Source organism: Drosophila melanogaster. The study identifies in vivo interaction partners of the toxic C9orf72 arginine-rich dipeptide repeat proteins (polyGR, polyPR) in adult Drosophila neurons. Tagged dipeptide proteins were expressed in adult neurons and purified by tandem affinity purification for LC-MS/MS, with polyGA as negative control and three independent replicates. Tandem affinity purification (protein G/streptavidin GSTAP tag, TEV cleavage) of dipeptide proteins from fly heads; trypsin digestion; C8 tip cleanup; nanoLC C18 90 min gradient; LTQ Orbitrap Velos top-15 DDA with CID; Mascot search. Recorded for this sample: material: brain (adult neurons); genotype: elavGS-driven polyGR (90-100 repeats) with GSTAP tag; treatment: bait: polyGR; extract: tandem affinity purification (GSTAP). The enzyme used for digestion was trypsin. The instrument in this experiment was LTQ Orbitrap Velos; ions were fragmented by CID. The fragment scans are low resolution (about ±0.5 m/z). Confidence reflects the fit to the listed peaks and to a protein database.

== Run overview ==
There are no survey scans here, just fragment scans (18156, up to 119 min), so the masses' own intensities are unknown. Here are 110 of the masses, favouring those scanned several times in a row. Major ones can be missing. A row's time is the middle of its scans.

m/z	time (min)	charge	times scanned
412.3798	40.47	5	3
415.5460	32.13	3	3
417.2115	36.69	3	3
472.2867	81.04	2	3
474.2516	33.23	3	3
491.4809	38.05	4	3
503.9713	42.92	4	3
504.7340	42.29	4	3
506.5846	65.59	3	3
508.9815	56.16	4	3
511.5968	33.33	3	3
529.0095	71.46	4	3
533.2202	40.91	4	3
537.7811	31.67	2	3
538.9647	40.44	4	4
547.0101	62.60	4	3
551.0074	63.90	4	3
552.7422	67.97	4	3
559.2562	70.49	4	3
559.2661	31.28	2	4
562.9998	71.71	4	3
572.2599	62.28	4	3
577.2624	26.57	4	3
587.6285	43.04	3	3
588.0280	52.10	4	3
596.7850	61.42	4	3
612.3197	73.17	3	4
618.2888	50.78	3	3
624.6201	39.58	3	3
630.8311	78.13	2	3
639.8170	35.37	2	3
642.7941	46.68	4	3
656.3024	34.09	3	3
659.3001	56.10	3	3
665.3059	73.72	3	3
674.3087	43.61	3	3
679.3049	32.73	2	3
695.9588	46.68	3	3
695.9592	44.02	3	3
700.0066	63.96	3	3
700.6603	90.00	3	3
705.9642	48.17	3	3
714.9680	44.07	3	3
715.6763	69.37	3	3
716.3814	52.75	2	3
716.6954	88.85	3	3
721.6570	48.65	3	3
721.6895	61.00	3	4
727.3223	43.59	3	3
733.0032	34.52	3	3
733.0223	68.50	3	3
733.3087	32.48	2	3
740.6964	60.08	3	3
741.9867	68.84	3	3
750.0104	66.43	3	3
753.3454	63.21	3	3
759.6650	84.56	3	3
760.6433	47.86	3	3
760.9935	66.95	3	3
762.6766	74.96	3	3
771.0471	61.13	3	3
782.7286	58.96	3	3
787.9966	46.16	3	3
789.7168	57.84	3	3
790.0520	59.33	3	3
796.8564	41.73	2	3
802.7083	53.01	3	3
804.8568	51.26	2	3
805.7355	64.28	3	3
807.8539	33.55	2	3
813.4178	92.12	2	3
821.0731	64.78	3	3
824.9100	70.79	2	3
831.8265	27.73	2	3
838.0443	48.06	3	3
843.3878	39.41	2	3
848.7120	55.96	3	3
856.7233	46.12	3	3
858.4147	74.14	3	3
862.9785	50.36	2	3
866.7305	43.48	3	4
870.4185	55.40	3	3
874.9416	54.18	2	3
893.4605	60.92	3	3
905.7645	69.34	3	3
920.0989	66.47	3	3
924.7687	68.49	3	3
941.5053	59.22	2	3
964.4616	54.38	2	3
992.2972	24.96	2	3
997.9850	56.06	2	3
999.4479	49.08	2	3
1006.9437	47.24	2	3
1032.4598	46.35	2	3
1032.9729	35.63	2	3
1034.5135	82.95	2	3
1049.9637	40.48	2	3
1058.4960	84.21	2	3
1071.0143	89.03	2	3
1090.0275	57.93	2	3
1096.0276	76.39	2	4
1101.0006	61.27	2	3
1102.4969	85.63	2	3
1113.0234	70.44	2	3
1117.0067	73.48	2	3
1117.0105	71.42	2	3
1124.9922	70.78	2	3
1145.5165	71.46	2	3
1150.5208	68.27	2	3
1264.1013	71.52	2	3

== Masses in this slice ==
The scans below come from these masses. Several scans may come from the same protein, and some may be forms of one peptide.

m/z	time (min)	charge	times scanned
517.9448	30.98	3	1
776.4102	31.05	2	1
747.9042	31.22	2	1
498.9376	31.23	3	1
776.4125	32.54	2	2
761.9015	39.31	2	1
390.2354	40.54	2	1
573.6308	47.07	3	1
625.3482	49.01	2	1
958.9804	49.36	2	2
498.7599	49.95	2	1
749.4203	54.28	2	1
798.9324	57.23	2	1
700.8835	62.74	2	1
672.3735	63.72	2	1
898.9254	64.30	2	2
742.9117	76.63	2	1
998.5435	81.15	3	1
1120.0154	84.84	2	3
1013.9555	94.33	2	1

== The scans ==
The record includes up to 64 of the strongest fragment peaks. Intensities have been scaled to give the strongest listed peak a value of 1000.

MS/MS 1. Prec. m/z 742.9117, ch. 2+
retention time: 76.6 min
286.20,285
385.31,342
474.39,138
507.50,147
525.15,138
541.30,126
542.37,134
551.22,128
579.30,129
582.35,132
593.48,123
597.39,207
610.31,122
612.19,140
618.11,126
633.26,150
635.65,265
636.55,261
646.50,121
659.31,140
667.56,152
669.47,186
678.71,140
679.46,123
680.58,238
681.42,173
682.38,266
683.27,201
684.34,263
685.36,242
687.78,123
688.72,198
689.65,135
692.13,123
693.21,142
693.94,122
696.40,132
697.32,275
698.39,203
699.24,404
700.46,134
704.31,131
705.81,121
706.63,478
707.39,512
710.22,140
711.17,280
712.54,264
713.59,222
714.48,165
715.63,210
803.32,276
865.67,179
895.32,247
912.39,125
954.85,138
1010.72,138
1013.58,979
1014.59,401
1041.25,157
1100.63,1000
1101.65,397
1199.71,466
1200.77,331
Fragment ions: -
Call: unassigned

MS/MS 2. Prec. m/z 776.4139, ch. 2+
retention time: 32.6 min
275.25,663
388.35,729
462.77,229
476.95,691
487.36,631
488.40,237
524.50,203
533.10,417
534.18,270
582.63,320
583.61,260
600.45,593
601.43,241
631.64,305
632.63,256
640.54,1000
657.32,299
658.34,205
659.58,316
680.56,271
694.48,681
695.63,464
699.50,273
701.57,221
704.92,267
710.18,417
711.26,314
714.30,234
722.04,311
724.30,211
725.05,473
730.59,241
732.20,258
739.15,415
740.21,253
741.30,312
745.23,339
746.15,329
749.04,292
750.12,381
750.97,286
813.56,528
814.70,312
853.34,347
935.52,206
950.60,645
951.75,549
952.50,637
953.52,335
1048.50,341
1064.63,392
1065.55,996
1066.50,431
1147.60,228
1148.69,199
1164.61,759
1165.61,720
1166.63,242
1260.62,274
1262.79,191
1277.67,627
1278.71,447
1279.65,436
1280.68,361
Fragment ions:
y3 +GAK: 275.25
y4 +I: 388.35
y5 +V: 487.36
y6 +I: 600.45
y7 +V: 699.50
y8 +N: 813.56
y9 +H: 950.60
y10 +N: 1064.63
y12 2+ +NT: 640.54
b7: 853.34
b8 +V: 952.50
b9 +I: 1065.55
b10 +V: 1164.61
b11 +I: 1277.67
y12-NH3: 1262.79
b8-NH3: 935.52
b10-NH3: 1147.60
b11-NH3: 1260.62
y5 M+1: 488.40
y6 M+1: 601.43
y8 M+1: 814.70
b8 M+1: 953.52
b9 M+1: 1066.50
b11 M+1: 1278.71
Call: [Carbamidomethyl]-SQNTNHNVIVIGAK
Posterior probability: 70%
Competing matches: none of these (prob. 30%)

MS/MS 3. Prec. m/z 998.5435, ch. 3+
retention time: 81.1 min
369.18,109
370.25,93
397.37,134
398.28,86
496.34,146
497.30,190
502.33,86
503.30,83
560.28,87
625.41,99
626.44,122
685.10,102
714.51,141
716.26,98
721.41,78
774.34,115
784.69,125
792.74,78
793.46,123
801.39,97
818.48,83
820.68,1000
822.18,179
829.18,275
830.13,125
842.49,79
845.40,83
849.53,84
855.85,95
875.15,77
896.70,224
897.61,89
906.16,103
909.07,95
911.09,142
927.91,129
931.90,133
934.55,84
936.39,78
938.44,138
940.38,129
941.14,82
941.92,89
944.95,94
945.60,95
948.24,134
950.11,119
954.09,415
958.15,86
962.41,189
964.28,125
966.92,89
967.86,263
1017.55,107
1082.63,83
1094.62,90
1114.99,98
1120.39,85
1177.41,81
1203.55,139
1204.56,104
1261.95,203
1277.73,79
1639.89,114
Fragment ions:
y7: 801.39
y16 2+: 855.85
y10-NH3: 1082.63
b10-NH3: 842.49
b11-H2O or b20-H2O 2+: 938.44
Call: GAAATSLSAEPTPELLNAAKQIGLDEVGLR selected as M+1
Posterior probability: 35%
Competing matches: LAESSTLFSQISLNPQKVTNTPPPKPAK (prob. 10%); GAAATSLSAEPTPELLN[Deamidated]AAKQIGLDEVGLR (prob. 5%); none of these (prob. 50%)

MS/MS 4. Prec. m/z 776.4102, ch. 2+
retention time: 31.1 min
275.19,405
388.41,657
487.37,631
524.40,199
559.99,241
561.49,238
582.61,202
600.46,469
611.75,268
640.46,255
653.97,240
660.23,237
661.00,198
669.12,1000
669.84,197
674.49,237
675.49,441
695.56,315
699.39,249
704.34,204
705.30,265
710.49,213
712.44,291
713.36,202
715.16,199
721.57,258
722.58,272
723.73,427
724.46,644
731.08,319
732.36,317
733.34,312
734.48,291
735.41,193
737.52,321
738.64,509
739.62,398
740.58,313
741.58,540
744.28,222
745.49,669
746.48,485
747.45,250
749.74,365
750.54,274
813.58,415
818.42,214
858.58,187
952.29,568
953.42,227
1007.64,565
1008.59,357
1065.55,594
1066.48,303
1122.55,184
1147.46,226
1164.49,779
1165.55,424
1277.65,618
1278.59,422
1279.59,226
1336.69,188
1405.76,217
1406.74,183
Fragment ions:
y3 +GAK: 275.19
y4 +I: 388.41
y5 +V: 487.37
y6 +I: 600.46
y7 +V: 699.39
y8 +N: 813.58
y9 +H[Carbamidomethyl]: 1007.64
y10 2+ +N: 561.49
y12 +NT: 1336.69
y12 2+: 669.12
b9: 1065.55
b10 +V: 1164.49
b11 +I: 1277.65
b13 +GA: 1405.76
y9 M+1: 1008.59
b9 M+1: 1066.48
b10 M+1: 1165.55
b11 M+1: 1278.59
b13 M+1: 1406.74
Call: SQNTNH[Carbamidomethyl]NVIVIGAK
Posterior probability: 80%
Competing matches: [Carbamidomethyl]-SQNTNHNVIVIGAK (prob. 10%)
These differ only in where the modification sits.

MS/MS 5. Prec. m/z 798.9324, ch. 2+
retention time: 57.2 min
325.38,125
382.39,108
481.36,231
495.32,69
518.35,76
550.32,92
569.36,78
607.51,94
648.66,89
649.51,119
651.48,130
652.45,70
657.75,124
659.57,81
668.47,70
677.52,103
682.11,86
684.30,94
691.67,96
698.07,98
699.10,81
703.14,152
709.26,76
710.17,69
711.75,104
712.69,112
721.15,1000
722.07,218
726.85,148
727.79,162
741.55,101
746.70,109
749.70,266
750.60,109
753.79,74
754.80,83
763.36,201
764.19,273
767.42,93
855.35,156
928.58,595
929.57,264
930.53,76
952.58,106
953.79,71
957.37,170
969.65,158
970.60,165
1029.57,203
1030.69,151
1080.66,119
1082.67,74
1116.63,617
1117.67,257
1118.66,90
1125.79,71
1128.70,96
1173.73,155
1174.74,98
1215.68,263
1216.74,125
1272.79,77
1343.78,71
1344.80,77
Fragment ions: -
Call: no reliable match

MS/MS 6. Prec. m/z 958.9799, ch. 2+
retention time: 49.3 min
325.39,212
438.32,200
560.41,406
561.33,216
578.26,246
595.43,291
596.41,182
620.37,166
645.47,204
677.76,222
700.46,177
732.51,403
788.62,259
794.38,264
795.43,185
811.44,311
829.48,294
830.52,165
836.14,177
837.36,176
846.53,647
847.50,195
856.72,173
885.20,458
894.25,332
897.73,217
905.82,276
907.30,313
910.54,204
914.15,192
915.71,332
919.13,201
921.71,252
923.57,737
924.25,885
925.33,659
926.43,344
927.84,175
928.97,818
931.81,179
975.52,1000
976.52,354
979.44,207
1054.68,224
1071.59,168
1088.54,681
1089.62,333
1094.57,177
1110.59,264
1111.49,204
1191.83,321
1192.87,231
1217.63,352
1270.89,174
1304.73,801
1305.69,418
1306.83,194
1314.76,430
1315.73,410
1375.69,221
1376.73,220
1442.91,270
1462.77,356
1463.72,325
Fragment ions:
y6: 645.47
y7 +S: 732.51
y8 +N: 846.53
y9 +E: 975.52
y10 +I: 1088.54
y11 +E: 1217.63
y12 +S: 1304.73
y13 +A: 1375.69
y14 +S: 1462.77
y15 2+ +L: 788.62
b7: 700.46
b8 +E: 829.48
b10 +IE: 1071.59
b4-NH3: 438.32
b6-H2O: 595.43
b8-H2O: 811.44
b8 M+1: 830.52
y8 M+1: 847.50
y9 M+1: 976.52
y10 M+1: 1089.62
y12 M+1: 1305.69
y13 M+1: 1376.73
y14 M+1: 1463.72
Call: QVNLSASEIENSNGEVVK
Posterior probability: 99%

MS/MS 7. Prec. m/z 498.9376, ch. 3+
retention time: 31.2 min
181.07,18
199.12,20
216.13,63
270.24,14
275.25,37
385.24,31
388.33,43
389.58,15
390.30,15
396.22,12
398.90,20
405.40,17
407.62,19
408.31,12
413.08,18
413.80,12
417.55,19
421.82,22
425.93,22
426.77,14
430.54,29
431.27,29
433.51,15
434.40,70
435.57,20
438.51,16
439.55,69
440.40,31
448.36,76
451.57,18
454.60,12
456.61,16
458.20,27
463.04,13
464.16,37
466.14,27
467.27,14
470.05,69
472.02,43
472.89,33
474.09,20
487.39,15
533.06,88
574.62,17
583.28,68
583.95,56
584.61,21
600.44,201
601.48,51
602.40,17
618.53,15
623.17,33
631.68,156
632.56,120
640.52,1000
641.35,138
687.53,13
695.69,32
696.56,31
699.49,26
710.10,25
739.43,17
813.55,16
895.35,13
Fragment ions:
y3 +GAK: 275.25
y4 +I: 388.33
y6 +IV: 600.44
y7 +V: 699.49
y10 2+ +NHN: 533.06
y12 2+ +NT: 640.52
b2 +SQ: 216.13
b4 +NT: 431.27
b8 2+: 448.36
y12-H2O 2+: 631.68
b2-NH3: 199.12
y6 M+1: 601.48
Call: SQNTNHNVIVIGAK
Posterior probability: 99%

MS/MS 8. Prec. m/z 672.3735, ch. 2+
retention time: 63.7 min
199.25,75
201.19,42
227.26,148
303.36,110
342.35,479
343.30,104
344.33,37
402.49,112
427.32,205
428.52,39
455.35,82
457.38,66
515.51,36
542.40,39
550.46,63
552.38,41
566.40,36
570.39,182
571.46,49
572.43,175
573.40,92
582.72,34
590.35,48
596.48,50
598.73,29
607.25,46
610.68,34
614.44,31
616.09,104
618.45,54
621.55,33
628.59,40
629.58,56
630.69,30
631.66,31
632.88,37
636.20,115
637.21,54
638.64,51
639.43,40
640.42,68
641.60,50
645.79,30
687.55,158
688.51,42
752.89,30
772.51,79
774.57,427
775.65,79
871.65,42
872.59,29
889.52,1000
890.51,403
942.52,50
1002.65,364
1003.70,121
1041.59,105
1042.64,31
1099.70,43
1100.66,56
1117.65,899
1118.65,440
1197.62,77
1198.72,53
Fragment ions:
y3 +GVK: 303.36
y4 +V: 402.49
y5 +I: 515.51
y6 +G: 572.43
y7 +D: 687.55
y8 +S: 774.57
y9 +D: 889.52
y10 +I: 1002.65
y11 +D: 1117.65
y12 2+ +L: 616.09
b2 +LL: 227.26
b3 +D: 342.35
b4 +I: 455.35
b5 +D: 570.39
b7 +SD: 772.51
b9 +GI: 942.52
b10 +V: 1041.59
b12 +GV: 1197.62
y11-H2O: 1099.70
y11-NH3: 1100.66
b5-H2O: 552.38
a2: 199.25
a4: 427.32
a5: 542.40
b5 M+1: 571.46
y7 M+1: 688.51
y8 M+1: 775.65
y9 M+1: 890.51
y10 M+1: 1003.70
b10 M+1: 1042.64
y11 M+1: 1118.65
b12 M+1: 1198.72
Call: LLDIDSDGIVGVK
Posterior probability: 99%

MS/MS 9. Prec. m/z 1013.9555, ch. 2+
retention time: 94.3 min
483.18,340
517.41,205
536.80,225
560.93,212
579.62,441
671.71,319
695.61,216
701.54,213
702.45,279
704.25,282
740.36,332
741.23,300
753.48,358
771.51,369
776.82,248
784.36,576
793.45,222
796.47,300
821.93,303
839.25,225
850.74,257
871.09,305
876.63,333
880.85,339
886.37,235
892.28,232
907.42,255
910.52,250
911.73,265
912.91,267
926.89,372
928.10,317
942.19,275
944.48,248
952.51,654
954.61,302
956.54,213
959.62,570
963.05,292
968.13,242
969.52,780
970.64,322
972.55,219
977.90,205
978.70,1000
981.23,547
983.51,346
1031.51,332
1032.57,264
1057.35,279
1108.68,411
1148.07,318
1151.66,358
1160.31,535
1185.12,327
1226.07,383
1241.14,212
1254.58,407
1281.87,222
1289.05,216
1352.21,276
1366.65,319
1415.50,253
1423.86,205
Fragment ions: -
Call: no peptide assigned

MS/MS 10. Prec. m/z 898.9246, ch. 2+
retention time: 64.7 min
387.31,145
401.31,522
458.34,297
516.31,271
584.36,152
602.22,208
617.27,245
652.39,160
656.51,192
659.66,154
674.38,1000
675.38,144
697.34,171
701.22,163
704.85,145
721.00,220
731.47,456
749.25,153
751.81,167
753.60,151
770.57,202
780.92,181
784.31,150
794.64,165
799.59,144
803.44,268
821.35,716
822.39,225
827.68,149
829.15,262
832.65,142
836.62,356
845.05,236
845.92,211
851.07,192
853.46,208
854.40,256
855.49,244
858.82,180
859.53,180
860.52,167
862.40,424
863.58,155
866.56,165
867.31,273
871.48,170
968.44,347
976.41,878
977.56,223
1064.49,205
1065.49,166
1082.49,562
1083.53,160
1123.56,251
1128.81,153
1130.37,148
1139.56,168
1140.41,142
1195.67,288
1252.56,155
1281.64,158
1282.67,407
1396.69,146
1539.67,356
Fragment ions:
y3 +PER: 401.31
y4 +D: 516.31
y5 +T: 617.27
y6 +G: 674.38
y7 +F: 821.35
y8 +F: 968.44
y9 +N: 1082.49
y10 +L: 1195.67
y11 +S: 1282.67
y13 +EQ: 1539.67
y13 2+: 770.57
b3 +[Carbamidomethyl]-TVE: 387.31
b5 +QS: 602.22
b8 +LNF: 976.41
b9 +F: 1123.56
b11 +GT: 1281.64
b12 +D: 1396.69
y7-H2O: 803.44
y9-H2O: 1064.49
b5-H2O: 584.36
b6-H2O: 697.34
y6 M+1: 675.38
y7 M+1: 822.39
b8 M+1: 977.56
y9-H2O M+1: 1065.49
y9 M+1: 1083.53
Call: [Carbamidomethyl]-TVEQSLNFFGTDPER
Posterior probability: 70%
Competing matches: none of these (prob. 30%)

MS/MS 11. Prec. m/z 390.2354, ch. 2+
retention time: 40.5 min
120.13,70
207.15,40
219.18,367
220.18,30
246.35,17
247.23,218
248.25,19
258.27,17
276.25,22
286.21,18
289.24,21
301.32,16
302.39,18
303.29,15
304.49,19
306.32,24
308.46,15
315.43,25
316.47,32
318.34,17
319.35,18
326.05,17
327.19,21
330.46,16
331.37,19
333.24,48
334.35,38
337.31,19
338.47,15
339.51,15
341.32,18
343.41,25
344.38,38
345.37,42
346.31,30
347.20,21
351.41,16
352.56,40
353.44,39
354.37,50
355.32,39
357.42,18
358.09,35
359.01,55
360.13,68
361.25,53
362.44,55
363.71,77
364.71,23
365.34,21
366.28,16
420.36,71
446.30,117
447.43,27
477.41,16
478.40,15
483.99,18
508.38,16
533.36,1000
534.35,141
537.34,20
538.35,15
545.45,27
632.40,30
Fragment ions:
y3 +SVK: 333.24
y4 +S: 420.36
y5 +L: 533.36
y6 +V: 632.40
b2 +FV: 247.23
b5 +LSS: 534.35
a2: 219.18
Call: FVLSSVK
Posterior probability: 95%

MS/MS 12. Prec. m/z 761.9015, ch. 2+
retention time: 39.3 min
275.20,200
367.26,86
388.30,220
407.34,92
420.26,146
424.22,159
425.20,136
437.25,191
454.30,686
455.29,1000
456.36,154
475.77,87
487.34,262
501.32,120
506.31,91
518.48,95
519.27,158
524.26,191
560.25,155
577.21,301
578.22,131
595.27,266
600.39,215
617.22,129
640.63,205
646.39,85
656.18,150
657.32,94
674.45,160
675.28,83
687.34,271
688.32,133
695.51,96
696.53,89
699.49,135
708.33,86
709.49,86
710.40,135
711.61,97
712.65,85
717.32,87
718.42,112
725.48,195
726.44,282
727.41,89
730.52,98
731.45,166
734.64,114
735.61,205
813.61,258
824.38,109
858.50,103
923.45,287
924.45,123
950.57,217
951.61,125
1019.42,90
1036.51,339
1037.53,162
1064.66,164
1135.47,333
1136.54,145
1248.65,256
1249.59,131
Compared with scan 7, this peptide measures about 28.00 Da heavier. The peaks in common include scan 7's y3, y4, y6, y7 and y12 2+.
Fragment ions:
y3 +GAK: 275.20
y4 +I: 388.30
y5 +V: 487.34
y6 +I: 600.39
y7 +V: 699.49
y8 +N: 813.61
y8 2+: 407.34
y9 +H: 950.57
y9 2+: 475.77
y10 +N: 1064.66
y12 2+ +NT: 640.63
b6: 710.40
b7 +N: 824.38
b8 +V: 923.45
b9 +I: 1036.51
b10 +V: 1135.47
b11 +I: 1248.65
b8 M+1: 924.45
y9 M+1: 951.61
b9 M+1: 1037.53
b10 M+1: 1136.54
b11 M+1: 1249.59
Call: [Formyl]-SQNTNHNVIVIGAK
Posterior probability: 75%
Competing matches: none of these (prob. 25%)

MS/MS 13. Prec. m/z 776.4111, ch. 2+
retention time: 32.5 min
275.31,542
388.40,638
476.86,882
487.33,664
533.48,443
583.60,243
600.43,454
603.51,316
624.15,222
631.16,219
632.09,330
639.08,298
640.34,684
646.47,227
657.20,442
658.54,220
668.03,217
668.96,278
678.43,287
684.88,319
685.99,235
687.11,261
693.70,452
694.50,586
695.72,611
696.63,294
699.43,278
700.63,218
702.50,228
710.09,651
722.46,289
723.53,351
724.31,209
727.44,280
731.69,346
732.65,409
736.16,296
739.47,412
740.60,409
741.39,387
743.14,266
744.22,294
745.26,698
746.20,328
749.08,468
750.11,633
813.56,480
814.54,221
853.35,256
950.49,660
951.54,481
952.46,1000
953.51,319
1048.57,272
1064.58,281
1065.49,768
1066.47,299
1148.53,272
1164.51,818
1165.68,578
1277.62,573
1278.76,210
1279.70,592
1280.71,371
Against scan 7, the neutral mass is about 57.02 Da heavier. Shared peaks include scan 7's y3, y4, y6, y7 and y12 2+. Moved by the same mass, divided by the ion's charge: that scan's b8 2+ to 476.86.
Fragment ions:
y3 +GAK: 275.31
y4 +I: 388.40
y5 +V: 487.33
y6 +I: 600.43
y7 +V: 699.43
y8 +N: 813.56
y9 +H: 950.49
y10 +N: 1064.58
y11 +T: 1165.68
y11 2+: 583.60
y12 +N: 1279.70
y12 2+: 640.34
b6: 739.47
b7 +N: 853.35
b8 +V: 952.46
b8 2+: 476.86
b9 +I: 1065.49
b10 +V: 1164.51
b11 +I: 1277.62
b12 2+ +G: 668.03
b9-NH3: 1048.57
y8 M+1: 814.54
y9 M+1: 951.54
b8 M+1: 953.51
b9 M+1: 1066.47
b11 M+1: 1278.76
y12 M+1: 1280.71
Call: [Carbamidomethyl]-SQNTNHNVIVIGAK
Posterior probability: 70%
Competing matches: none of these (prob. 30%)

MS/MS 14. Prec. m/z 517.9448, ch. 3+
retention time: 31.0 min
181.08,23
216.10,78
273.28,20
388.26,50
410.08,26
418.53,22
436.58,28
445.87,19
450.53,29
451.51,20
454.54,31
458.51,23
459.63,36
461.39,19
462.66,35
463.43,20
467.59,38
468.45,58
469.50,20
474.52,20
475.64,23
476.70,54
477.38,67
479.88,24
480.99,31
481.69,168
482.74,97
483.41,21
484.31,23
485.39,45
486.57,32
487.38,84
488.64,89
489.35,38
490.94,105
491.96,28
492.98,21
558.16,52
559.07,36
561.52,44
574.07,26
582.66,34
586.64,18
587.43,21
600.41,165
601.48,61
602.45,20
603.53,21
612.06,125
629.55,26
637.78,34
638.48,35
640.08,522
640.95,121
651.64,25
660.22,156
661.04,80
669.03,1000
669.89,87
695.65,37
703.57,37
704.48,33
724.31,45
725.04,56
Against scan 7, the neutral mass is about 57.02 Da heavier. Shared peaks include scan 7's b2, y4 and y6. Shifted by that mass, divided by the ion's charge: that scan's y12 2+ to 669.03.
Fragment ions:
y4: 388.26
y5 +V: 487.38
y6 +I: 600.41
y11 2+: 612.06
y12 2+ +N: 669.03
b2 +SQ: 216.10
y12-H2O 2+ or y12-NH3 2+: 660.22
y6 M+1: 601.48
Call: SQNTNH[Carbamidomethyl]NVIVIGAK
Posterior probability: 50%
Competing matches: [Carbamidomethyl]-SQNTNHNVIVIGAK (prob. 10%); none of these (prob. 40%)
These differ only in where the modification sits.

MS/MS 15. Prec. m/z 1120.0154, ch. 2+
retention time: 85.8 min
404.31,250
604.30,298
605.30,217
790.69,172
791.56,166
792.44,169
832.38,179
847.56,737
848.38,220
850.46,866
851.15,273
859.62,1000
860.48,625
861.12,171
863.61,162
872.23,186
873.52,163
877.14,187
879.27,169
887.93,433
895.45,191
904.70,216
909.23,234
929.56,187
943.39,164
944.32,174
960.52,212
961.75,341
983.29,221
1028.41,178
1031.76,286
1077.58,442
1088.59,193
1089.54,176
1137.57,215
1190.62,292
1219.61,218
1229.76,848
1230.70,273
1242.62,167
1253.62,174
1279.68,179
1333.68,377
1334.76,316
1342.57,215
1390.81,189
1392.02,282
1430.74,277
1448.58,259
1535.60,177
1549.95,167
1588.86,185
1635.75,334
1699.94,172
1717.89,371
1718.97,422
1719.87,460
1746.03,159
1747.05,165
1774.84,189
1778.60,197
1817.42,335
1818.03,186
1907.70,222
Fragment ions: -
Call: none found

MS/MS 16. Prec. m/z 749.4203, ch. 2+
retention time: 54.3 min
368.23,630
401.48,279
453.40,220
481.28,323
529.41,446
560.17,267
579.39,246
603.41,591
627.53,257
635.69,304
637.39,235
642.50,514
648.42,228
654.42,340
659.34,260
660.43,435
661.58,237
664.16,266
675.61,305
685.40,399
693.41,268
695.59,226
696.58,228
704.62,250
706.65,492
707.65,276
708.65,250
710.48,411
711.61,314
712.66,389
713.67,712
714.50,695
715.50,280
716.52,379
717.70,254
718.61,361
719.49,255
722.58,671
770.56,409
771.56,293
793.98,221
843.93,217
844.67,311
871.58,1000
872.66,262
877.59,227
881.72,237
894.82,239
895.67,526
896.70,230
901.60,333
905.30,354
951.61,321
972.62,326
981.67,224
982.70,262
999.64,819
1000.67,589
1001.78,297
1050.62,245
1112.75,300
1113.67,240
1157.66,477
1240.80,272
Fragment ions:
y5: 603.41
y7 +IQ: 844.67
y8 +Q: 972.62
y10 +GQ: 1157.66
y10 2+: 579.39
b6: 654.42
b8 +IQ: 895.67
b9 +S: 982.70
b6-NH3: 637.39
b8-H2O: 877.59
b8 M+1: 896.70
Call: [Carbamidomethyl]-LGLGQQIQSQLQK
Posterior probability: 75%
Competing matches: none of these (prob. 25%)

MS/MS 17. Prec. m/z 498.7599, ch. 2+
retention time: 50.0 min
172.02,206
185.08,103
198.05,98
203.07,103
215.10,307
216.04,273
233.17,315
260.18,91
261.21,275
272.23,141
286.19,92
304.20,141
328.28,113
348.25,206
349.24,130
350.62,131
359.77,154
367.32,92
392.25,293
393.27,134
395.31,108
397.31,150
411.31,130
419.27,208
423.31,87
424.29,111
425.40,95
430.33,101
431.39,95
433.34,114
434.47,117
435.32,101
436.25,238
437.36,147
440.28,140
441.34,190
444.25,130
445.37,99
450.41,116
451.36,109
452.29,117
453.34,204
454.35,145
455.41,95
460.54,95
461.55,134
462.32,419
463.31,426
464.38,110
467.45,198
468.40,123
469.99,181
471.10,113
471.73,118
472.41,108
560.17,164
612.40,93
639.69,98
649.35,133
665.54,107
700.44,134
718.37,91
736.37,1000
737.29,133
Fragment ions:
y2 +PR: 272.23
y3 +F: 419.27
y5 +TE: 649.35
y6 +S: 736.37
b2 +IF: 261.21
b3 +S: 348.25
y6-H2O: 718.37
a2: 233.17
y6 M+1: 737.29
Call: IFSTEFPR
Posterior probability: 90%

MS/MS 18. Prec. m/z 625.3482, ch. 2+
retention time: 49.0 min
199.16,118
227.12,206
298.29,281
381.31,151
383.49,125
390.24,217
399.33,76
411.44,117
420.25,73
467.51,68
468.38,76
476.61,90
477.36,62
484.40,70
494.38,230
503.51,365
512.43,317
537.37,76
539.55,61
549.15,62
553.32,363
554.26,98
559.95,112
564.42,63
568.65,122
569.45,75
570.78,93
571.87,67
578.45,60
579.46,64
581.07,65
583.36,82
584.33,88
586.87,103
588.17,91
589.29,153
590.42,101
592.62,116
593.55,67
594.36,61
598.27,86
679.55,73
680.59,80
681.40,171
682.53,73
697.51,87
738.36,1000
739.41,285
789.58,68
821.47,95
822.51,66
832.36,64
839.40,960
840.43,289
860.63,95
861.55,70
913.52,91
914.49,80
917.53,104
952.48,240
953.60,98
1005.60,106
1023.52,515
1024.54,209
Fragment ions:
y4: 390.24
y5 +Y: 553.32
y6 +Q: 681.40
y7 +G: 738.36
y8 +T: 839.40
y8 2+: 420.25
y9 +L: 952.48
y10 +A: 1023.52
b2 +IL: 227.12
b3 +A: 298.29
b7: 697.51
b8 +Y: 860.63
b9 +G: 917.53
y10-H2O 2+: 503.51
b5-H2O: 494.38
b7-H2O: 679.55
a2: 199.16
a5: 484.40
b4 or y8-H2O 2+: 411.44
b5 or y10 2+: 512.43
y5 M+1: 554.26
y6 M+1: 682.53
y7 M+1: 739.41
y8 M+1: 840.43
y9 M+1: 953.60
y10 M+1: 1024.54
Call: ILALTGQYGTGR
Posterior probability: 99%

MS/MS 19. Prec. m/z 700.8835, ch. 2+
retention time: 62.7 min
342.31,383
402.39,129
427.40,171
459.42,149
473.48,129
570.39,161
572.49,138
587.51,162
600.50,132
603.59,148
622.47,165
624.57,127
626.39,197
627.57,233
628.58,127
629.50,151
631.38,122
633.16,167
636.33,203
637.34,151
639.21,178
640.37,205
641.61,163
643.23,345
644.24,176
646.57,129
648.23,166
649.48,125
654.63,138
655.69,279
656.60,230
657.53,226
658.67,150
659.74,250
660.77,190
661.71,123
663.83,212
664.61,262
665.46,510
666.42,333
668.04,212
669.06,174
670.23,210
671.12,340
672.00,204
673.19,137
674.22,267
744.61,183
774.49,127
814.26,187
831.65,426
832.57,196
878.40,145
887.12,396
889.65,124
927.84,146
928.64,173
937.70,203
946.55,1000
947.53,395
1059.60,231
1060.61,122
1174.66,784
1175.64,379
Compared with scan 8, the neutral mass is about 57.02 Da heavier. Shared peaks include scan 8's b3, b5, y4 and y6. Shifted by that mass: that scan's y7 to 744.61, y8 to 831.65, y9 to 946.55, y10 to 1059.60, y11 to 1174.66.
Fragment ions:
y4: 402.39
y6 +GI: 572.49
y7 +D[Carbamidomethyl]: 744.61
y8 +S: 831.65
y9 +D: 946.55
y10 +I: 1059.60
y11 +D: 1174.66
b3 +LLD: 342.31
b5 +ID: 570.39
a4: 427.40
y8 M+1: 832.57
y9 M+1: 947.53
y10 M+1: 1060.61
y11 M+1: 1175.64
Call: LLDIDSD[Carbamidomethyl]GIVGVK
Posterior probability: 60%
Competing matches: none of these (prob. 40%)

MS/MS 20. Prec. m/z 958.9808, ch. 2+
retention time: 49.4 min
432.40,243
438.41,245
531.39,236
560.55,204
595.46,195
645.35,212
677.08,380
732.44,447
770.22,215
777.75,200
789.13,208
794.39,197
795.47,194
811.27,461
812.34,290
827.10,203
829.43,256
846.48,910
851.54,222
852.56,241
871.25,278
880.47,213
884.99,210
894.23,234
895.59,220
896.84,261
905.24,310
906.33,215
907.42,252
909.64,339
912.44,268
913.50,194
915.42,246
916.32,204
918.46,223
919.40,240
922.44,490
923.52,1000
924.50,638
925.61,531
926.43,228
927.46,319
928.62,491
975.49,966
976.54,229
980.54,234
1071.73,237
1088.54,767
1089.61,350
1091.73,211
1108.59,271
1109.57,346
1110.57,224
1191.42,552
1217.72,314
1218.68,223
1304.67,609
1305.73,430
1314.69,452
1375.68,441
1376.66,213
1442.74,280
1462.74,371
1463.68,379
Same precursor as scan 6 and at about the same time. The peaks in common include scan 6's y7, y8, y9, y10, y11, y12, y13 and y14.
Fragment ions:
y5: 531.39
y6 +N: 645.35
y7 +S: 732.44
y8 +N: 846.48
y9 +E: 975.49
y10 +I: 1088.54
y11 +E: 1217.72
y12 +S: 1304.67
y13 +A: 1375.68
y14 +S: 1462.74
b8: 829.43
b4-NH3: 438.41
y9 M+1: 976.54
y10 M+1: 1089.61
y11 M+1: 1218.68
y12 M+1: 1305.73
y13 M+1: 1376.66
y14 M+1: 1463.68
Call: QVNLSASEIENSNGEVVK
Posterior probability: 99%

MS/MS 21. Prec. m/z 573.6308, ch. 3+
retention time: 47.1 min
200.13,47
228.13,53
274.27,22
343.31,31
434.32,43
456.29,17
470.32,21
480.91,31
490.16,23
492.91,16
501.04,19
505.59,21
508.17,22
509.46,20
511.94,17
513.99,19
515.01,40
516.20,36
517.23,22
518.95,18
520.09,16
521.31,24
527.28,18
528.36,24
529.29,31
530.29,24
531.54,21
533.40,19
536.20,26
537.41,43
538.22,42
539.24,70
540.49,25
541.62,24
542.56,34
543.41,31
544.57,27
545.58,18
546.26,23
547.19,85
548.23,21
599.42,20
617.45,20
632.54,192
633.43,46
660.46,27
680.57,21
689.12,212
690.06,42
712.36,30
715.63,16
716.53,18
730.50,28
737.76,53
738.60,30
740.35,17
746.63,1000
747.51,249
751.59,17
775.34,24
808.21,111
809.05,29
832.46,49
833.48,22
Fragment ions:
y10 2+: 632.54
y11 2+ +I: 689.12
y12 2+ +D: 746.63
b2 +NL: 228.13
b8 2+: 470.32
a2: 200.13
Call: NLDIERPTYTNLNR
Posterior probability: 90%

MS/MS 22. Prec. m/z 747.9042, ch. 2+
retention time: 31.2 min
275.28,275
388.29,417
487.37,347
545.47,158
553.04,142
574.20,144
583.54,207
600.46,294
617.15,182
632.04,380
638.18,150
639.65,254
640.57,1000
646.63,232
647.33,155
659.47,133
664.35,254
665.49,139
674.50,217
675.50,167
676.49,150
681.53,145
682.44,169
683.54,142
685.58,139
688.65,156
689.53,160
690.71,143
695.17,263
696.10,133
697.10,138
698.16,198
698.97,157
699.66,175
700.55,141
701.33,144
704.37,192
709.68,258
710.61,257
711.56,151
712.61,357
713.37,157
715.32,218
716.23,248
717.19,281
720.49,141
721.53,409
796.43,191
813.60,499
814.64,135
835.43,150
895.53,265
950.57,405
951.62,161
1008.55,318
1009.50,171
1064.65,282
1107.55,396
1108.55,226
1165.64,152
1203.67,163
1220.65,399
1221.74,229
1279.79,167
Same neutral mass as scan 7, at another charge and at about the same time. Shared peaks include scan 7's y3, y4, y6 and y12 2+.
Fragment ions:
y3 +GAK: 275.28
y4 +I: 388.29
y5 +V: 487.37
y6 +I: 600.46
y8 +NV: 813.60
y9 +H: 950.57
y10 +N: 1064.65
y11 +T: 1165.64
y11 2+: 583.54
y12 +N: 1279.79
y12 2+: 640.57
b7: 796.43
b8 +V: 895.53
b9 +I: 1008.55
b10 +V: 1107.55
b11 +I: 1220.65
b6-H2O: 664.35
b11-NH3: 1203.67
y7-NH3 or b6: 682.44
b6-H2O M+1: 665.49
y8 M+1: 814.64
y9 M+1: 951.62
b9 M+1: 1009.50
b10 M+1: 1108.55
b11 M+1: 1221.74
Call: SQNTNHNVIVIGAK
Posterior probability: 99%

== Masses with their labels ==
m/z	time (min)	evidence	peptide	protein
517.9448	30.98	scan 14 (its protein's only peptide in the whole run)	SQNTNH[Carbamidomethyl]NVIVIGAK (uncertain)	Mst57Da, if the peptide is right (rests on one peptide)
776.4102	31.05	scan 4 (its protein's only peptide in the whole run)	SQNTNH[Carbamidomethyl]NVIVIGAK (site uncertain)	Mst57Da (rests on one peptide)
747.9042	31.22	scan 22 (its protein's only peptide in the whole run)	SQNTNHNVIVIGAK	Mst57Da (rests on one peptide)
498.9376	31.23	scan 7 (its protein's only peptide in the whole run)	SQNTNHNVIVIGAK	Mst57Da (rests on one peptide)
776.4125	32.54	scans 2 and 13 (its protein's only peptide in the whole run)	[Carbamidomethyl]-SQNTNHNVIVIGAK (uncertain)	Mst57Da, if the peptide is right (rests on one peptide)
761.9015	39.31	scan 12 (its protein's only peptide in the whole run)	[Formyl]-SQNTNHNVIVIGAK (uncertain)	Mst57Da, if the peptide is right (rests on one peptide)
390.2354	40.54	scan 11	FVLSSVK	FI20725p1 (I7CDY4)
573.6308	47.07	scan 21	NLDIERPTYTNLNR	alphaTub84D (or a close relative)
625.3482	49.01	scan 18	ILALTGQYGTGR	SERCA
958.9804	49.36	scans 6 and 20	QVNLSASEIENSNGEVVK	FI20725p1 (I7CDY4)
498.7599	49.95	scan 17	IFSTEFPR	FI20725p1 (I7CDY4)
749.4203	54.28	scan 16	[Carbamidomethyl]-LGLGQQIQSQLQK (uncertain)	Acp36DE, if the peptide is right
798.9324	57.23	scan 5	not assigned	-
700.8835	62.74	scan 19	LLDIDSD[Carbamidomethyl]GIVGVK (uncertain)	Scp1, if the peptide is right
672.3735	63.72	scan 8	LLDIDSDGIVGVK	Scp1
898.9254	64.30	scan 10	[Carbamidomethyl]-TVEQSLNFFGTDPER (uncertain)	SERCA, if the peptide is right
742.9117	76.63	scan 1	not assigned	-
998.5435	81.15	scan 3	GAAATSLSAEPTPELLNAAKQIGLDEVGLR selected as M+1 (only a guess)	FI20725p1 (I7CDY4), if the peptide is right
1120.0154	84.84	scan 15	not assigned	-
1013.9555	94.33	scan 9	not assigned	-

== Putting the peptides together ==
- Scans 6, 11, 17 and 20: 3 peptides of FI20725p1 (CG15293-RA, I7CDY4). These scans cover residues 149-156, 296-313 and 327-333 of its 346 residues. Scan 3 may belong here too.